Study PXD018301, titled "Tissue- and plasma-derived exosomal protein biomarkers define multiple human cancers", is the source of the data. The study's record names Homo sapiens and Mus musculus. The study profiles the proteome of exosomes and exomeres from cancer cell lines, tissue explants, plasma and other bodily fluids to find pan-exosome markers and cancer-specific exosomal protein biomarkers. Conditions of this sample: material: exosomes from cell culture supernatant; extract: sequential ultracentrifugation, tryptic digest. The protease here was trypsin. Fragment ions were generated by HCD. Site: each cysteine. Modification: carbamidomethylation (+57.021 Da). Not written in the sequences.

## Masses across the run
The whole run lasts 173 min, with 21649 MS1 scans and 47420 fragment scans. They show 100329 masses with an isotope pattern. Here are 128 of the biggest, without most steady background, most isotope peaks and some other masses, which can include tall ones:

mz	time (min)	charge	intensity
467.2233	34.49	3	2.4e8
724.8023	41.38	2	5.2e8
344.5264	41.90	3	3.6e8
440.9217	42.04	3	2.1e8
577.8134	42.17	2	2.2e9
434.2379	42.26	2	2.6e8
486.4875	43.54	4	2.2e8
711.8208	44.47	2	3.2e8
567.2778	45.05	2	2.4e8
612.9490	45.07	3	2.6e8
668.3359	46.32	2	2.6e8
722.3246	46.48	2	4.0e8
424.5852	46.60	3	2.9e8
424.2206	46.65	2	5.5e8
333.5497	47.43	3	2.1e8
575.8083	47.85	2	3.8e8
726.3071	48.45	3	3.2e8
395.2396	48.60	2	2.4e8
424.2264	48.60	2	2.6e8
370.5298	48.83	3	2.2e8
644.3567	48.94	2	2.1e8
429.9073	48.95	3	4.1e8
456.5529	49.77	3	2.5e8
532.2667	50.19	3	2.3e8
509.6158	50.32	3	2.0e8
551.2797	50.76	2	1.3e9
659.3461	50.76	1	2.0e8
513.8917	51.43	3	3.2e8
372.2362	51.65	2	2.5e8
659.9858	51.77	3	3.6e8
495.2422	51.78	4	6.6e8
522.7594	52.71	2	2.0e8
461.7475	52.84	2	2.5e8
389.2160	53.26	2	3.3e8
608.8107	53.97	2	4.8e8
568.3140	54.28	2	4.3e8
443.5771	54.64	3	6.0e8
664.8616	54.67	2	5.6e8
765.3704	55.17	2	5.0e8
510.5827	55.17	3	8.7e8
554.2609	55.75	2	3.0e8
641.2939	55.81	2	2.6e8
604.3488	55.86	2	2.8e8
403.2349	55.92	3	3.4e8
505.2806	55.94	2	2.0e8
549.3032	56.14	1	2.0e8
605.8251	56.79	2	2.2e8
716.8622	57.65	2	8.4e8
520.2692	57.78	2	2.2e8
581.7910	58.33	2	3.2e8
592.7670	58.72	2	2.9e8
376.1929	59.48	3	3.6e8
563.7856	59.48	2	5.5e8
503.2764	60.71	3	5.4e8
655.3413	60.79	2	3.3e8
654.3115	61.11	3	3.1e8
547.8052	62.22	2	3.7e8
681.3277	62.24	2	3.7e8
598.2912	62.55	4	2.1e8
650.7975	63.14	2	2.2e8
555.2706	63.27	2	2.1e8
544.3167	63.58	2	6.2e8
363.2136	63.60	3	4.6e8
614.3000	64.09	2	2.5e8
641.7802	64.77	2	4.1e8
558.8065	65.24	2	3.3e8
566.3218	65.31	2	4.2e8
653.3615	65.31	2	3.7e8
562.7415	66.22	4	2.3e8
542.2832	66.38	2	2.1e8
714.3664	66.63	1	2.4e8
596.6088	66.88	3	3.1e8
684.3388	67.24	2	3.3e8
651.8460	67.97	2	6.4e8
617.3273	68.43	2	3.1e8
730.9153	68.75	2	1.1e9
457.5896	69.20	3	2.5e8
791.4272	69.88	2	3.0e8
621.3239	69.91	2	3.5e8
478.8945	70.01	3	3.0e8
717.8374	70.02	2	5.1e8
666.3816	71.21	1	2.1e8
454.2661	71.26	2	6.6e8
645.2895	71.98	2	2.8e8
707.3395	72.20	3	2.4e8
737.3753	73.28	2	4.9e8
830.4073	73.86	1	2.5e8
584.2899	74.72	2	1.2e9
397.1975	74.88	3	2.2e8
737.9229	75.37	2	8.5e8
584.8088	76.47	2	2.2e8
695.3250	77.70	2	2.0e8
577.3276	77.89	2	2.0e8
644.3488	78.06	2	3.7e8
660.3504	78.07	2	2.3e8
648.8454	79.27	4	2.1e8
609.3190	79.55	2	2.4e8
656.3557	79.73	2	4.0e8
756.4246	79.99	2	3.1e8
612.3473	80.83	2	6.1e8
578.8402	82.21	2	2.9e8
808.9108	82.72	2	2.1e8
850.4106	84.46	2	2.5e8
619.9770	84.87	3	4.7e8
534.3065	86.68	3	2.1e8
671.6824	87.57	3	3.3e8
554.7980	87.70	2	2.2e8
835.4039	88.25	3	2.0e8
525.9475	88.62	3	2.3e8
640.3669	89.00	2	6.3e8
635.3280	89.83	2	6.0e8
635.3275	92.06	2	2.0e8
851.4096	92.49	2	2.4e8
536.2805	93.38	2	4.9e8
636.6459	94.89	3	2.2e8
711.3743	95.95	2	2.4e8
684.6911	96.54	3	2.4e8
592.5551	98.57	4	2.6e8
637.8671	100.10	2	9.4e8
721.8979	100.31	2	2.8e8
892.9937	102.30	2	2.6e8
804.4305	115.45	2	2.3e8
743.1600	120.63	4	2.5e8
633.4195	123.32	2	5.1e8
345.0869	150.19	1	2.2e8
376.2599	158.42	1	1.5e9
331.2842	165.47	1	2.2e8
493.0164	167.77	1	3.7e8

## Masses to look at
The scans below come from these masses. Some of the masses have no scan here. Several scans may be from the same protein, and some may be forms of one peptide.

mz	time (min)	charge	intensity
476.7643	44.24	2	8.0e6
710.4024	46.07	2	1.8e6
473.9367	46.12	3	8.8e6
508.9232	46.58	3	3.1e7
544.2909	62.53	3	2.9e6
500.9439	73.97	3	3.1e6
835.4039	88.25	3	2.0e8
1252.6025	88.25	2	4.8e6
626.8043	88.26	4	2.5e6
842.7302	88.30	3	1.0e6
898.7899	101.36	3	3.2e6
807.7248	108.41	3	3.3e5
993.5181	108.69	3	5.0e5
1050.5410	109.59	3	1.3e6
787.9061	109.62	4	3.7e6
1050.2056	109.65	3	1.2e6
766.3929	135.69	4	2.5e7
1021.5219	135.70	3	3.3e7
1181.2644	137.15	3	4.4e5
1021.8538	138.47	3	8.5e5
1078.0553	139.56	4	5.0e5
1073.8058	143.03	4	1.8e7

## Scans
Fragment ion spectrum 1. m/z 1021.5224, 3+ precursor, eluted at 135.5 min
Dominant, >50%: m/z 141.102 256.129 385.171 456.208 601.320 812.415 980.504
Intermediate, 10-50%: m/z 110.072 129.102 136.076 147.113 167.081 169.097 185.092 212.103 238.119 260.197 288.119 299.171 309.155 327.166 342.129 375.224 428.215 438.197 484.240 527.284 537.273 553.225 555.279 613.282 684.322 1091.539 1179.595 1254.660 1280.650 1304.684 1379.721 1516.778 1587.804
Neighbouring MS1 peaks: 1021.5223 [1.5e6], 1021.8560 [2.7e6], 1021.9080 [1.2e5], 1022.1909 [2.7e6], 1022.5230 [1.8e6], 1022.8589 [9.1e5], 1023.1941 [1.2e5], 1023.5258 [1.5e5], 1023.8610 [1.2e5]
Likeliest peptide: APSAEVEMTAYVILAHVTAQPAPNPEDLK (99%)
From: Alpha-2-macroglobulin (A2M, Q7SIH1, Bos taurus), a common contaminant
Matched peaks: 980.504 -> y9; 601.320 -> y5; 812.415 -> y7; 385.171 -> int. PSAE; 141.102 -> a2; 456.208 -> b5; 256.129 -> b3; 169.097 -> b2; 1280.650 -> y12; 238.119 -> b3-H2O; 110.072 -> imm. H; 260.197 -> y2; 327.166 -> b4; 1516.778 -> y14; 484.240 -> int. PSAEV; 555.279 -> b6; 342.129 -> int. PED; 553.225 -> int. PNPED; 1091.539 -> y10-NH3; 438.197 -> b5-H2O; 1379.721 -> y13; 309.155 -> b4-H2O; 527.284 -> a6; 185.092 -> int. PS; 428.215 -> a5; 1179.595 -> y11; 136.076 -> imm. Y; 684.322 -> b7; 288.119 -> int. SAE; 1587.804 -> y15; 147.113 -> y1; 129.102 -> y1-H2O; 375.224 -> y3; 212.103 -> int. PN; 613.282 -> int. PSAEVE; 299.171 -> a4; 167.081 -> int. PS-H2O

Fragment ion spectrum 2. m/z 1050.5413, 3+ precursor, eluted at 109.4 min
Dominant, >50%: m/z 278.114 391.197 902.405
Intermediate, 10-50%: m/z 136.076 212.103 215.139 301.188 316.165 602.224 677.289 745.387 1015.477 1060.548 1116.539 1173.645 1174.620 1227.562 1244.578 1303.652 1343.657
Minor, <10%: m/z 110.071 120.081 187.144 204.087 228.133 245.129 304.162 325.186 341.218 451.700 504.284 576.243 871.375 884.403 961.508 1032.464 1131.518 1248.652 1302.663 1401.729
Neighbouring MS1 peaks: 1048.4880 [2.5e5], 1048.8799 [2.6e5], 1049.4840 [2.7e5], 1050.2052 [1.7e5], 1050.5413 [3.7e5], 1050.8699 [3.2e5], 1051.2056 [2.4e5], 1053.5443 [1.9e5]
Likeliest peptide: YNILPKKDEFPFALEVQTLPQTCDGPK with an M+1 precursor (90%)
From: Alpha-2-macroglobulin (A2M, Q7SIH1, Bos taurus), a common contaminant
Matched peaks: 278.114 -> b2; 902.405 -> y8; 391.197 -> b3; 136.076 -> imm. Y; 1116.539 -> y10; 602.224 -> int. PQTCD; 1015.477 -> y9; 301.188 -> y3; 316.165 -> int. PFA; 1244.578 -> y11; 745.387 -> int. PKKDEF; 1343.657 -> y12; 1227.562 -> y11-NH3; 677.289 -> y6; 215.139 -> int. TL; 187.144 -> int. TL-CO; 1248.652 -> b10; 504.284 -> b4; 451.700 -> y8^2+; 341.218 -> int. NIL; 120.081 -> imm. F; 576.243 -> y5; 884.403 -> y8-H2O; 245.129 -> int. FP; 228.133 -> int. NI

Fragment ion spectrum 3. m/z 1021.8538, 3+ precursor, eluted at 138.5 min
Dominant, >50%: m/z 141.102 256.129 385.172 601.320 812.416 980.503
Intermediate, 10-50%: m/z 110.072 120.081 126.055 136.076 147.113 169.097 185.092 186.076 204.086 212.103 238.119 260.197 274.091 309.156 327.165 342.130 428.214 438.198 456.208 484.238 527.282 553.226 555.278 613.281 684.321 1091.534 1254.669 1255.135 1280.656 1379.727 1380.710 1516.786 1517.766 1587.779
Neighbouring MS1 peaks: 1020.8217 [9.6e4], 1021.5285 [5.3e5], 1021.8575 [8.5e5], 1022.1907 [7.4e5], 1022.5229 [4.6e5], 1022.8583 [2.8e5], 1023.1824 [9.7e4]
Likeliest peptide: APSAEVEMTAYVILAHVTAQPAPNPEDLK with an M+1 precursor (80%)
From: Alpha-2-macroglobulin (A2M, Q7SIH1, Bos taurus), a common contaminant, if the peptide is right
Matched peaks: 980.503 -> y9; 812.416 -> y7; 601.320 -> y5; 256.129 -> b3; 141.102 -> a2; 385.172 -> int. PSAE; 110.072 -> imm. H; 456.208 -> b5; 1280.656 -> y12; 238.119 -> b3-H2O; 169.097 -> b2; 260.197 -> y2; 555.278 -> b6; 1516.786 -> y14; 342.130 -> int. PED; 484.238 -> int. PSAEV; 327.165 -> b4; 428.214 -> a5; 1379.727 -> y13; 185.092 -> int. PS; 684.321 -> b7; 147.113 -> y1; 136.076 -> imm. Y; 553.226 -> int. PNPED; 438.198 -> b5-H2O; 212.103 -> int. PN; 1091.534 -> y10-NH3; 613.281 -> int. PSAEVE; 527.282 -> a6; 309.156 -> b4-H2O

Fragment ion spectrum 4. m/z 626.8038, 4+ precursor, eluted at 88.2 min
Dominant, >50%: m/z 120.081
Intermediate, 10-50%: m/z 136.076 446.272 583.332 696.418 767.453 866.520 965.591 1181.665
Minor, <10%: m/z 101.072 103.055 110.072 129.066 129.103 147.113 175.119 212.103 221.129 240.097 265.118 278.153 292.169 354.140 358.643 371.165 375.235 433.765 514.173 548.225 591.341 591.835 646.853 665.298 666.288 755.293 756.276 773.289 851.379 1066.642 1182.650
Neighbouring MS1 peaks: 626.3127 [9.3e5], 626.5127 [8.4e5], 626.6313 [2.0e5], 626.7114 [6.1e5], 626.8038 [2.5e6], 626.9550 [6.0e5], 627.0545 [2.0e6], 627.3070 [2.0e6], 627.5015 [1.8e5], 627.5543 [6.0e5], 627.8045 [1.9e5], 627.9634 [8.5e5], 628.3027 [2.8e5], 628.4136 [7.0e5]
Likeliest peptide: QQNCQGGFSSTQDTVVALHALSR (99%)
From: Alpha-2-macroglobulin (A2M, Q7SIH1, Bos taurus), a common contaminant
Matched peaks: 120.081 -> imm. F; 767.453 -> y7; 866.520 -> y8; 583.332 -> y5; 446.272 -> y4; 696.418 -> y6; 1181.665 -> y11; 965.591 -> y9; 110.072 -> imm. H; 1066.642 -> y10; 101.072 -> a1; 240.097 -> b2-NH3; 756.276 -> b7-NH3; 591.341 -> y11^2+; 371.165 -> b3; 646.853 -> y12-NH3^2+; 433.765 -> y8^2+; 175.119 -> y1; 755.293 -> b7-H2O; 375.235 -> y3; 354.140 -> b3-NH3; 514.173 -> b4-NH3; 292.169 -> y5^2+

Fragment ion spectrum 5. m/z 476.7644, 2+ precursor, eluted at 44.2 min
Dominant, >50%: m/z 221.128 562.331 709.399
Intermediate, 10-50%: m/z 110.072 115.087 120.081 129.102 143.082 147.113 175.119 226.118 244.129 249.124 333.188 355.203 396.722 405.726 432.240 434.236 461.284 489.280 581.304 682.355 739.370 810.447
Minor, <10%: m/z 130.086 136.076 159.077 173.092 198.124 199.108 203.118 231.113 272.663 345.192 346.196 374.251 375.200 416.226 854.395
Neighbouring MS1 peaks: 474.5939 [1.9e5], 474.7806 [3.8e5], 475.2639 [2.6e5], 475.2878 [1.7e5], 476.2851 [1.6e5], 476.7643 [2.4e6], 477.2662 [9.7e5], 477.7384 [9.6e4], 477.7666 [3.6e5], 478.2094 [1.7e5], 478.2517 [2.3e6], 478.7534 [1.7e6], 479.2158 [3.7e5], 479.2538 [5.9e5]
Likeliest peptide: AATFTSARK (99%)
From: Alpha-2-macroglobulin (A2M, Q7SIH1, Bos taurus), a common contaminant
Matched peaks: 562.331 -> y5; 221.128 -> int. TF-CO; 709.399 -> y6; 115.087 -> a2; 461.284 -> y4; 143.082 -> b2; 120.081 -> imm. F; 810.447 -> y7; 244.129 -> b3; 226.118 -> b3-H2O; 129.102 -> y1-H2O; 355.203 -> y6^2+; 249.124 -> int. TF; 396.722 -> y7-H2O^2+; 405.726 -> y7^2+; 432.240 -> y8-H2O^2+; 147.113 -> y1; 159.077 -> int. SA; 130.086 -> y1-NH3; 272.663 -> y5-H2O^2+; 346.196 -> y6-H2O^2+; 374.251 -> y3; 173.092 -> int. AT; 231.113 -> int. TF-H2O; 416.226 -> int. TSAR

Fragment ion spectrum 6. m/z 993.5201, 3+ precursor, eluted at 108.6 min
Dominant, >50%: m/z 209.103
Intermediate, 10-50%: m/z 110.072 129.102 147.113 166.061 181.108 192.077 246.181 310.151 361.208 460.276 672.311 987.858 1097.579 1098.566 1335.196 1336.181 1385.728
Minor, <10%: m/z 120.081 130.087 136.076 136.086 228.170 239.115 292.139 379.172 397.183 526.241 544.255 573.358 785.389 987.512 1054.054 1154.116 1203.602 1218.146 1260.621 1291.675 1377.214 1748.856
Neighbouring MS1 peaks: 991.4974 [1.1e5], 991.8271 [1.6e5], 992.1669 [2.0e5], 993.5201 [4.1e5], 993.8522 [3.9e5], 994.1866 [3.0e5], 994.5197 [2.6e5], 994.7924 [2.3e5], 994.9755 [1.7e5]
Likeliest peptide: AHTSFQISLSVSYIGSRPASNMAIVDVK (90%)
From: Alpha-2-macroglobulin (A2M, Q7SIH1, Bos taurus), a common contaminant
Matched peaks: 209.103 -> b2; 246.181 -> y2; 310.151 -> b3; 147.113 -> y1; 129.102 -> y1-H2O; 361.208 -> y3; 110.072 -> imm. H; 181.108 -> y3^2+; 987.858 -> precursor-NH3^3+; 1097.579 -> y21^2+; 1335.196 -> y25^2+; 1385.728 -> y26^2+; 672.311 -> b6; 460.276 -> y4; 526.241 -> b5-H2O; 1154.116 -> y22^2+; 130.087 -> y1-NH3; 136.076 -> imm. Y; 379.172 -> b4-H2O; 785.389 -> b7; 239.115 -> int. HT; 1218.146 -> y23^2+; 292.139 -> b3-H2O; 1291.675 -> y24^2+; 987.512 -> precursor-H2O^3+; 120.081 -> imm. F; 544.255 -> b5; 1377.214 -> y26-NH3^2+; 228.170 -> y2-H2O; 1054.054 -> y20^2+; 397.183 -> b4; 1203.602 -> b23^2+; 573.358 -> y5

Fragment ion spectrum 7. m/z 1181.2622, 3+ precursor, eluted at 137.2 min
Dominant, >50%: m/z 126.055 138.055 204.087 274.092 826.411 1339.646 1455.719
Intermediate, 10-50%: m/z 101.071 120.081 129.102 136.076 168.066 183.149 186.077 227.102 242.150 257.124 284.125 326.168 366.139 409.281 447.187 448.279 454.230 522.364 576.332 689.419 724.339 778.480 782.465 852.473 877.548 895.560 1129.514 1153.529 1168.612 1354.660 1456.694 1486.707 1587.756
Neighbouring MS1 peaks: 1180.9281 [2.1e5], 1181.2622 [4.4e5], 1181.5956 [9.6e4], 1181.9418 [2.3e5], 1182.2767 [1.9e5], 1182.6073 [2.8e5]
Likeliest peptide: LLLQQVSLPEVPGEYSM[+15.9949]SVTGEGCVYLQTSLK (85%)
From: Alpha-2-macroglobulin (A2M, Q7SIH1, Bos taurus), a common contaminant
Matched peaks: 1455.719 -> y13; 101.071 -> imm. Q; 689.419 -> y6; 1354.660 -> y12; 448.279 -> y4; 1168.612 -> y10; 284.125 -> int. PGE; 852.473 -> y7; 576.332 -> y5; 895.560 -> b8; 447.187 -> int. PGEY; 136.076 -> imm. Y; 877.548 -> b8-H2O; 782.465 -> b7; 326.168 -> int. PEV; 129.102 -> y1-H2O

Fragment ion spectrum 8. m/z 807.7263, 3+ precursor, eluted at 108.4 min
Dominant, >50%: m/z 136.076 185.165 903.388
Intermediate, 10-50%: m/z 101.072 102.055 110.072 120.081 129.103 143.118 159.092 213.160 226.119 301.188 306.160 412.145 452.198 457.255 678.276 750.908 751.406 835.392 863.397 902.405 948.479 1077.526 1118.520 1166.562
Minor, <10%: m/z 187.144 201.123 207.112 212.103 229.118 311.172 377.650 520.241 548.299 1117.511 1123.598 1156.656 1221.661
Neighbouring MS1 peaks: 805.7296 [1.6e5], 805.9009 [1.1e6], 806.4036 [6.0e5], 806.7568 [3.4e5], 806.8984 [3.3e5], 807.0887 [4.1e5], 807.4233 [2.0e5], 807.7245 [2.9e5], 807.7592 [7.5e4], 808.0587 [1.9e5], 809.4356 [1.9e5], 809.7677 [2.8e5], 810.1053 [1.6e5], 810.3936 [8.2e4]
Likeliest peptide: KDEFPFALEVQTLPQ[+0.9840]TCDGPK (40%)
From: Alpha-2-macroglobulin (A2M, Q7SIH1, Bos taurus), a common contaminant, if the peptide is right
Matched peaks: 903.388 -> y8; 120.081 -> imm. F; 301.188 -> y3; 1077.526 -> b9; 226.119 -> b2-H2O; 452.198 -> y8^2+; 101.072 -> imm. Q; 948.479 -> b8; 835.392 -> b7; 102.055 -> imm. E; 129.103 -> y1-H2O; 520.241 -> b4; 1117.511 -> y10

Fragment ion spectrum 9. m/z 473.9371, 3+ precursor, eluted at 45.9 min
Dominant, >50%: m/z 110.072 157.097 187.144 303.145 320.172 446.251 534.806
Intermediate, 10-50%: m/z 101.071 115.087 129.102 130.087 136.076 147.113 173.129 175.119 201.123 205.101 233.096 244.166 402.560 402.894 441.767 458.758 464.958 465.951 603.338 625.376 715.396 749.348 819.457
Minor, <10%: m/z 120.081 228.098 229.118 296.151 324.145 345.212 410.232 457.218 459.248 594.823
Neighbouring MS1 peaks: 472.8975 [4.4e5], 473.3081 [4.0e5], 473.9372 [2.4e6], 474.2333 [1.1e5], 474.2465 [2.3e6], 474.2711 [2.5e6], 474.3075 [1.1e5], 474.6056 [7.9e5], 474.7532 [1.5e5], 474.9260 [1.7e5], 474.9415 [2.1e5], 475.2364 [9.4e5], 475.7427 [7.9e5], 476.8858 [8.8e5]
Likeliest peptide: TIHWTRPQKPR (99%)
From: Alpha-2-macroglobulin (A2M, Q7SIH1, Bos taurus), a common contaminant
Matched peaks: 110.072 -> imm. H; 187.144 -> a2; 534.806 -> y8^2+; 603.338 -> y9^2+; 402.894 -> y9^3+ 13C; 402.560 -> y9^3+; 441.767 -> y7^2+; 175.119 -> y1; 101.071 -> imm. Q; 625.376 -> y5; 594.823 -> y9-NH3^2+

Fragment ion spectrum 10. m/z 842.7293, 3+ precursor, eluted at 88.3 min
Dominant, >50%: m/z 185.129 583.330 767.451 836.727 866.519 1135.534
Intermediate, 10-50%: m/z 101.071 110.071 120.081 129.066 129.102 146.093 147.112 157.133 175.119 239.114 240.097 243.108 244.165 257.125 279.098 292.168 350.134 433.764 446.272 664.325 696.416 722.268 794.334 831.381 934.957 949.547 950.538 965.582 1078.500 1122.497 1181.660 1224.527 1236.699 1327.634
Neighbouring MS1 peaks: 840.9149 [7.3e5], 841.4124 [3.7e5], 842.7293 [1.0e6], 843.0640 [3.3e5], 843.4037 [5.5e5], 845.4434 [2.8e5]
Likeliest peptide: QQNCQGGFSSTQDTVVALHALSR with a sodium ion in place of a proton (+21.982 Da) (unlocalised) (40%)
From: Alpha-2-macroglobulin (A2M, Q7SIH1, Bos taurus), a common contaminant, if the peptide is right
Matched peaks: 866.519 -> y8; 767.451 -> y7; 583.330 -> y5; 836.727 -> precursor-H2O^3+; 1135.534 -> y21^2+; 185.129 -> int. AL; 696.416 -> y6; 446.272 -> y4; 157.133 -> int. AL-CO; 175.119 -> y1; 120.081 -> imm. F; 292.168 -> y5^2+; 101.071 -> a1; 243.108 -> int. QN; 965.582 -> y9; 433.764 -> y8^2+; 240.097 -> b2-NH3; 257.125 -> b2; 1078.500 -> y20^2+; 239.114 -> b2-H2O; 110.071 -> imm. H

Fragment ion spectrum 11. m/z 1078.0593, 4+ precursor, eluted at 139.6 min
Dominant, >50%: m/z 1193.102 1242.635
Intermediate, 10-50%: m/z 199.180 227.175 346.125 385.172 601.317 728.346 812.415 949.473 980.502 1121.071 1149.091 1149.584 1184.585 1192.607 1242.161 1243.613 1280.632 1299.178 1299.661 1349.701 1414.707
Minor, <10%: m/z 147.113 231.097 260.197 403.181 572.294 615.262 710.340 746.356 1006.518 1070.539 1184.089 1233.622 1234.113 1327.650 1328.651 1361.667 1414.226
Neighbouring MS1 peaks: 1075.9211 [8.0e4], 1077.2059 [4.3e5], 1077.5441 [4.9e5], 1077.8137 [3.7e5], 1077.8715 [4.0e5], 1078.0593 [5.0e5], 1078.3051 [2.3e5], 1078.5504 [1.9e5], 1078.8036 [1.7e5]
Likeliest peptide: LLTEDIYQPRAPSAEVEM[+15.9949]TAYVILAHVTAQPAPNPEDLK with an M+2 precursor (50%)
From: Alpha-2-macroglobulin (A2M, Q7SIH1, Bos taurus), a common contaminant, if the peptide is right
Matched peaks: 199.180 -> a2; 980.502 -> y9; 227.175 -> b2; 1280.632 -> y12; 812.415 -> y7; 601.317 -> y5; 572.294 -> b5; 147.113 -> y1; 260.197 -> y2

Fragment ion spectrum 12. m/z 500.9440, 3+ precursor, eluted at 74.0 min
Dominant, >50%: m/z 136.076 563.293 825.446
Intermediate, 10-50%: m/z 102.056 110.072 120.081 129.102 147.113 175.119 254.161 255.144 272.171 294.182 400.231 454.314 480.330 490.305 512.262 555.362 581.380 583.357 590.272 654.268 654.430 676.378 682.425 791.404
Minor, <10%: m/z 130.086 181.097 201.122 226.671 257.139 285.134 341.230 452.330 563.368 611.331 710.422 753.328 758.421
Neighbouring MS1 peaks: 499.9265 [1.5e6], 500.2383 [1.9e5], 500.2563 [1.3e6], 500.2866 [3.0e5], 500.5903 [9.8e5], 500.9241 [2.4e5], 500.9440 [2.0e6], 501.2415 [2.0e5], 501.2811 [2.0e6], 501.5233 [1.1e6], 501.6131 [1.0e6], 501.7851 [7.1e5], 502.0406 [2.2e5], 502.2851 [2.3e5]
Likeliest peptide: PRLLTEDIYQPR (99%)
From: Alpha-2-macroglobulin (A2M, Q7SIH1, Bos taurus), a common contaminant
Matched peaks: 136.076 -> imm. Y; 563.293 -> y4; 825.446 -> b7; 272.171 -> y2; 175.119 -> y1; 400.231 -> y3; 255.144 -> y2-NH3; 682.425 -> a6; 480.330 -> b4; 102.056 -> imm. E; 254.161 -> b2; 676.378 -> y5; 791.404 -> y6; 581.380 -> b5; 563.368 -> b5-H2O; 710.422 -> b6

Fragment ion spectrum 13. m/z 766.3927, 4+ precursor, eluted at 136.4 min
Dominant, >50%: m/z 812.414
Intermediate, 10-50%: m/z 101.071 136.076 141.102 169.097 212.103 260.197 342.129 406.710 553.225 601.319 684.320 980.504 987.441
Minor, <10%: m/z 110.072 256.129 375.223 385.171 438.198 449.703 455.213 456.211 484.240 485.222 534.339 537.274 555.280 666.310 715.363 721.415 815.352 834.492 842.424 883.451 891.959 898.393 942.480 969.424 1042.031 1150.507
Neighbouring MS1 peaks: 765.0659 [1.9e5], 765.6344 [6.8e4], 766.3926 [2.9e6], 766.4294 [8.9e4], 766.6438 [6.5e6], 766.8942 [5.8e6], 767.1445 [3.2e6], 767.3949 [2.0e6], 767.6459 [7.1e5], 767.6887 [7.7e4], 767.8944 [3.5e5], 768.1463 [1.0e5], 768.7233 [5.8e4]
Same neutral mass as scan 1, in a different charge state. The peaks in common include scan 1's b5, b6, b7, y2, y3, y5, y7 and y9.
Likeliest peptide: APSAEVEMTAYVILAHVTAQPAPNPEDLK (98%)
From: Alpha-2-macroglobulin (A2M, Q7SIH1, Bos taurus), a common contaminant
Matched peaks: 812.414 -> y7; 601.319 -> y5; 980.504 -> y9; 136.076 -> imm. Y; 141.102 -> a2; 212.103 -> int. PN; 406.710 -> y7^2+; 169.097 -> b2; 342.129 -> int. PED; 553.225 -> int. PNPED; 260.197 -> y2; 987.441 -> b10; 101.071 -> imm. Q; 684.320 -> b7; 456.211 -> b5; 555.280 -> b6; 110.072 -> imm. H; 385.171 -> int. PSAE; 1150.507 -> b11; 898.393 -> b9-H2O; 484.240 -> int. PSAEV; 715.363 -> y6; 666.310 -> b7-H2O; 455.213 -> int. PEDL; 256.129 -> b3; 891.959 -> b17^2+; 438.198 -> b5-H2O; 375.223 -> y3; 842.424 -> b16^2+; 815.352 -> b8; 942.480 -> b18^2+; 883.451 -> y8; 1042.031 -> b20^2+

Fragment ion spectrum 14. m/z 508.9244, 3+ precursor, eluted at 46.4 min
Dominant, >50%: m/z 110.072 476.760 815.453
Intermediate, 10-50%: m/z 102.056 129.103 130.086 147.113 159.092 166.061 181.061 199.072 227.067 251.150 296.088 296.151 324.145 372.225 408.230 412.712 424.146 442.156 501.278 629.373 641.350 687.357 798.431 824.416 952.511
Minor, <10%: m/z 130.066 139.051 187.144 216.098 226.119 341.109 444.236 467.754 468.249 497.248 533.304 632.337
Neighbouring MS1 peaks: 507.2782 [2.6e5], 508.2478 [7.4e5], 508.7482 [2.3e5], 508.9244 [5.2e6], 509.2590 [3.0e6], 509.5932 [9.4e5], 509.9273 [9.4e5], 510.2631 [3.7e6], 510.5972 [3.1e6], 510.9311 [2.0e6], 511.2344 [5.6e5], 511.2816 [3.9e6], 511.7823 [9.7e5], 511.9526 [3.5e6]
Likeliest peptide: EDNTIHWTRPQK (99%)
From: Alpha-2-macroglobulin (A2M, Q7SIH1, Bos taurus), a common contaminant
Matched peaks: 110.072 -> imm. H; 815.453 -> y6; 476.760 -> y7^2+; 629.373 -> y5; 227.067 -> b2-H2O; 952.511 -> y7; 102.056 -> a1; 129.103 -> y1-H2O; 130.086 -> y1-NH3; 159.092 -> imm. W; 324.145 -> int. HW; 251.150 -> int. IH; 147.113 -> y1; 372.225 -> y3; 798.431 -> y6-NH3; 408.230 -> y6^2+; 296.151 -> int. HW-CO; 442.156 -> b4-H2O; 533.304 -> y8^2+; 468.249 -> y7-NH3^2+; 341.109 -> b3-H2O; 216.098 -> int. NT; 632.337 -> y10-NH3^2+; 467.754 -> y7-H2O^2+; 226.119 -> int. PQ; 444.236 -> int. WTR

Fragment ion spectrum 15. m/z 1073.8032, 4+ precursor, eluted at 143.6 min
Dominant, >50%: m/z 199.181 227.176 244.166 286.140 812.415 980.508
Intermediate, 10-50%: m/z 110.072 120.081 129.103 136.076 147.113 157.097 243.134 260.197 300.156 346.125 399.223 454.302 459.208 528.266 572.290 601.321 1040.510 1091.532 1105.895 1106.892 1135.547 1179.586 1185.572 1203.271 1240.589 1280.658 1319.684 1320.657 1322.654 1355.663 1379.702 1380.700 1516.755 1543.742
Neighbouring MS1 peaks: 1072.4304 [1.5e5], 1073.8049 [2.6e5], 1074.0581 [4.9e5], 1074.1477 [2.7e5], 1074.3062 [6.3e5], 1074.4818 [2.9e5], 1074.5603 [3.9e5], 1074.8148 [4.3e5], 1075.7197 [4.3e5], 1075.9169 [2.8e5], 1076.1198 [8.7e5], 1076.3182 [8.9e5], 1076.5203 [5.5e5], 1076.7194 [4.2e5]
Likeliest peptide: LLTEDIYQPRAPSAEVEMTAYVILAHVTAQPAPNPEDLK with an M+1 precursor (85%)
From: Alpha-2-macroglobulin (A2M, Q7SIH1, Bos taurus), a common contaminant
Matched peaks: 199.181 -> a2; 980.508 -> y9; 227.176 -> b2; 812.415 -> y7; 601.321 -> y5; 346.125 -> int. TED; 1280.658 -> y12; 260.197 -> y2; 572.290 -> b5; 110.072 -> imm. H; 129.103 -> y1-H2O; 1179.586 -> y11; 1355.663 -> y37^3+; 300.156 -> int. AEV; 1091.532 -> y10-NH3; 136.076 -> imm. Y; 147.113 -> y1; 1380.700 -> b12-NH3; 1105.895 -> y31^3+; 459.208 -> int. LTED; 1379.702 -> y13; 1516.755 -> y14

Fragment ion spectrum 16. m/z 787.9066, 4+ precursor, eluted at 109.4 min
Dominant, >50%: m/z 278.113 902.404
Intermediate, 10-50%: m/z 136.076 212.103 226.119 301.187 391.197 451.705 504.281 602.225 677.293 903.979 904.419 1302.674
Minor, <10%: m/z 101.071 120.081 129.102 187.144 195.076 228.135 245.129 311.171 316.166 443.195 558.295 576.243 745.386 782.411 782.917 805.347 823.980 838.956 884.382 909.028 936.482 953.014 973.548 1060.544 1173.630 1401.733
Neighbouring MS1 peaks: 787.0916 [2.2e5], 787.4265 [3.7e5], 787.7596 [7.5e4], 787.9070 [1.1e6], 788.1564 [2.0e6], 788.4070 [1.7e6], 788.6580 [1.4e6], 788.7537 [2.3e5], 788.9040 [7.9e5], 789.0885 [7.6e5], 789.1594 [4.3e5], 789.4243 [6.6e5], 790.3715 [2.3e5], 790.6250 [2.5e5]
Likeliest peptide: YNILPKKDEFPFALEVQTLPQTCDGPK (90%)
From: Alpha-2-macroglobulin (A2M, Q7SIH1, Bos taurus), a common contaminant
Matched peaks: 902.404 -> y8; 278.113 -> b2; 391.197 -> b3; 451.705 -> y8^2+; 136.076 -> imm. Y; 301.187 -> y3; 677.293 -> y6; 602.225 -> int. PQTCD; 226.119 -> int. PQ; 504.281 -> b4; 101.071 -> imm. Q; 120.081 -> imm. F; 782.917 -> b13^2+ 13C; 228.135 -> int. NI; 129.102 -> y1-H2O; 316.166 -> int. PFA; 576.243 -> y5; 838.956 -> b14^2+; 443.195 -> y8-NH3^2+; 745.386 -> int. PKKDEF; 953.014 -> b16^2+; 805.347 -> y7; 558.295 -> int. PFALE; 782.411 -> b13^2+; 245.129 -> int. FP

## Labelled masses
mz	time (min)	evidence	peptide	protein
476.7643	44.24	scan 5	AATFTSARK	A2M of Bos taurus, a contaminant
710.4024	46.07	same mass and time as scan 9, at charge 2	TIHWTRPQKPR	A2M of Bos taurus, a contaminant
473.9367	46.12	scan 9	TIHWTRPQKPR	A2M of Bos taurus, a contaminant
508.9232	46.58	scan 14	EDNTIHWTRPQK	A2M of Bos taurus, a contaminant
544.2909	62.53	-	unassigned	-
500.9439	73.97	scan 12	PRLLTEDIYQPR	A2M of Bos taurus, a contaminant
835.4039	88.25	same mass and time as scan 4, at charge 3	QQNCQGGFSSTQDTVVALHALSR	A2M of Bos taurus, a contaminant
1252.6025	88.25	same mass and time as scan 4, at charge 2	QQNCQGGFSSTQDTVVALHALSR	A2M of Bos taurus, a contaminant
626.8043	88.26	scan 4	QQNCQGGFSSTQDTVVALHALSR	A2M of Bos taurus, a contaminant
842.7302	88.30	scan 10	QQNCQGGFSSTQDTVVALHALSR plus a sodium ion in place of a proton (+21.982 Da), site not determined (only a guess)	A2M of Bos taurus, a contaminant, if the peptide is right
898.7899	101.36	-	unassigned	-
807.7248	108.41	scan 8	KDEFPFALEVQTLPQ[+0.9840]TCDGPK (only a guess)	A2M of Bos taurus, a contaminant, if the peptide is right
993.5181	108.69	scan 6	AHTSFQISLSVSYIGSRPASNMAIVDVK	A2M of Bos taurus, a contaminant
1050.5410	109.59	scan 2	YNILPKKDEFPFALEVQTLPQTCDGPK with an M+1 precursor	A2M of Bos taurus, a contaminant
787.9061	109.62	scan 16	YNILPKKDEFPFALEVQTLPQTCDGPK	A2M of Bos taurus, a contaminant
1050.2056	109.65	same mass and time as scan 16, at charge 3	YNILPKKDEFPFALEVQTLPQTCDGPK	A2M of Bos taurus, a contaminant
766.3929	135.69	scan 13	APSAEVEMTAYVILAHVTAQPAPNPEDLK	A2M of Bos taurus, a contaminant
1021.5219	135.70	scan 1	APSAEVEMTAYVILAHVTAQPAPNPEDLK	A2M of Bos taurus, a contaminant
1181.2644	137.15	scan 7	LLLQQVSLPEVPGEYSM[+15.9949]SVTGEGCVYLQTSLK	A2M of Bos taurus, a contaminant
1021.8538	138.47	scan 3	APSAEVEMTAYVILAHVTAQPAPNPEDLK with an M+1 precursor (uncertain)	A2M of Bos taurus, a contaminant, if the peptide is right
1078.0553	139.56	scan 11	LLTEDIYQPRAPSAEVEM[+15.9949]TAYVILAHVTAQPAPNPEDLK with an M+2 precursor (uncertain)	A2M of Bos taurus, a contaminant, if the peptide is right
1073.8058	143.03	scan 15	LLTEDIYQPRAPSAEVEMTAYVILAHVTAQPAPNPEDLK with an M+1 precursor	A2M of Bos taurus, a contaminant

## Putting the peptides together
- Scans 1, 2, 4, 5, 6, 7, 9, 12, 13, 14, 15 and 16: 10 peptides of Alpha-2-macroglobulin (A2M, Q7SIH1, Bos taurus), a common contaminant. These scans cover residues 1214-1266, 1278-1300, 1303-1311 and 1335-1421 of its 1510 residues. Scans 3, 8, 10 and 11 may belong here too.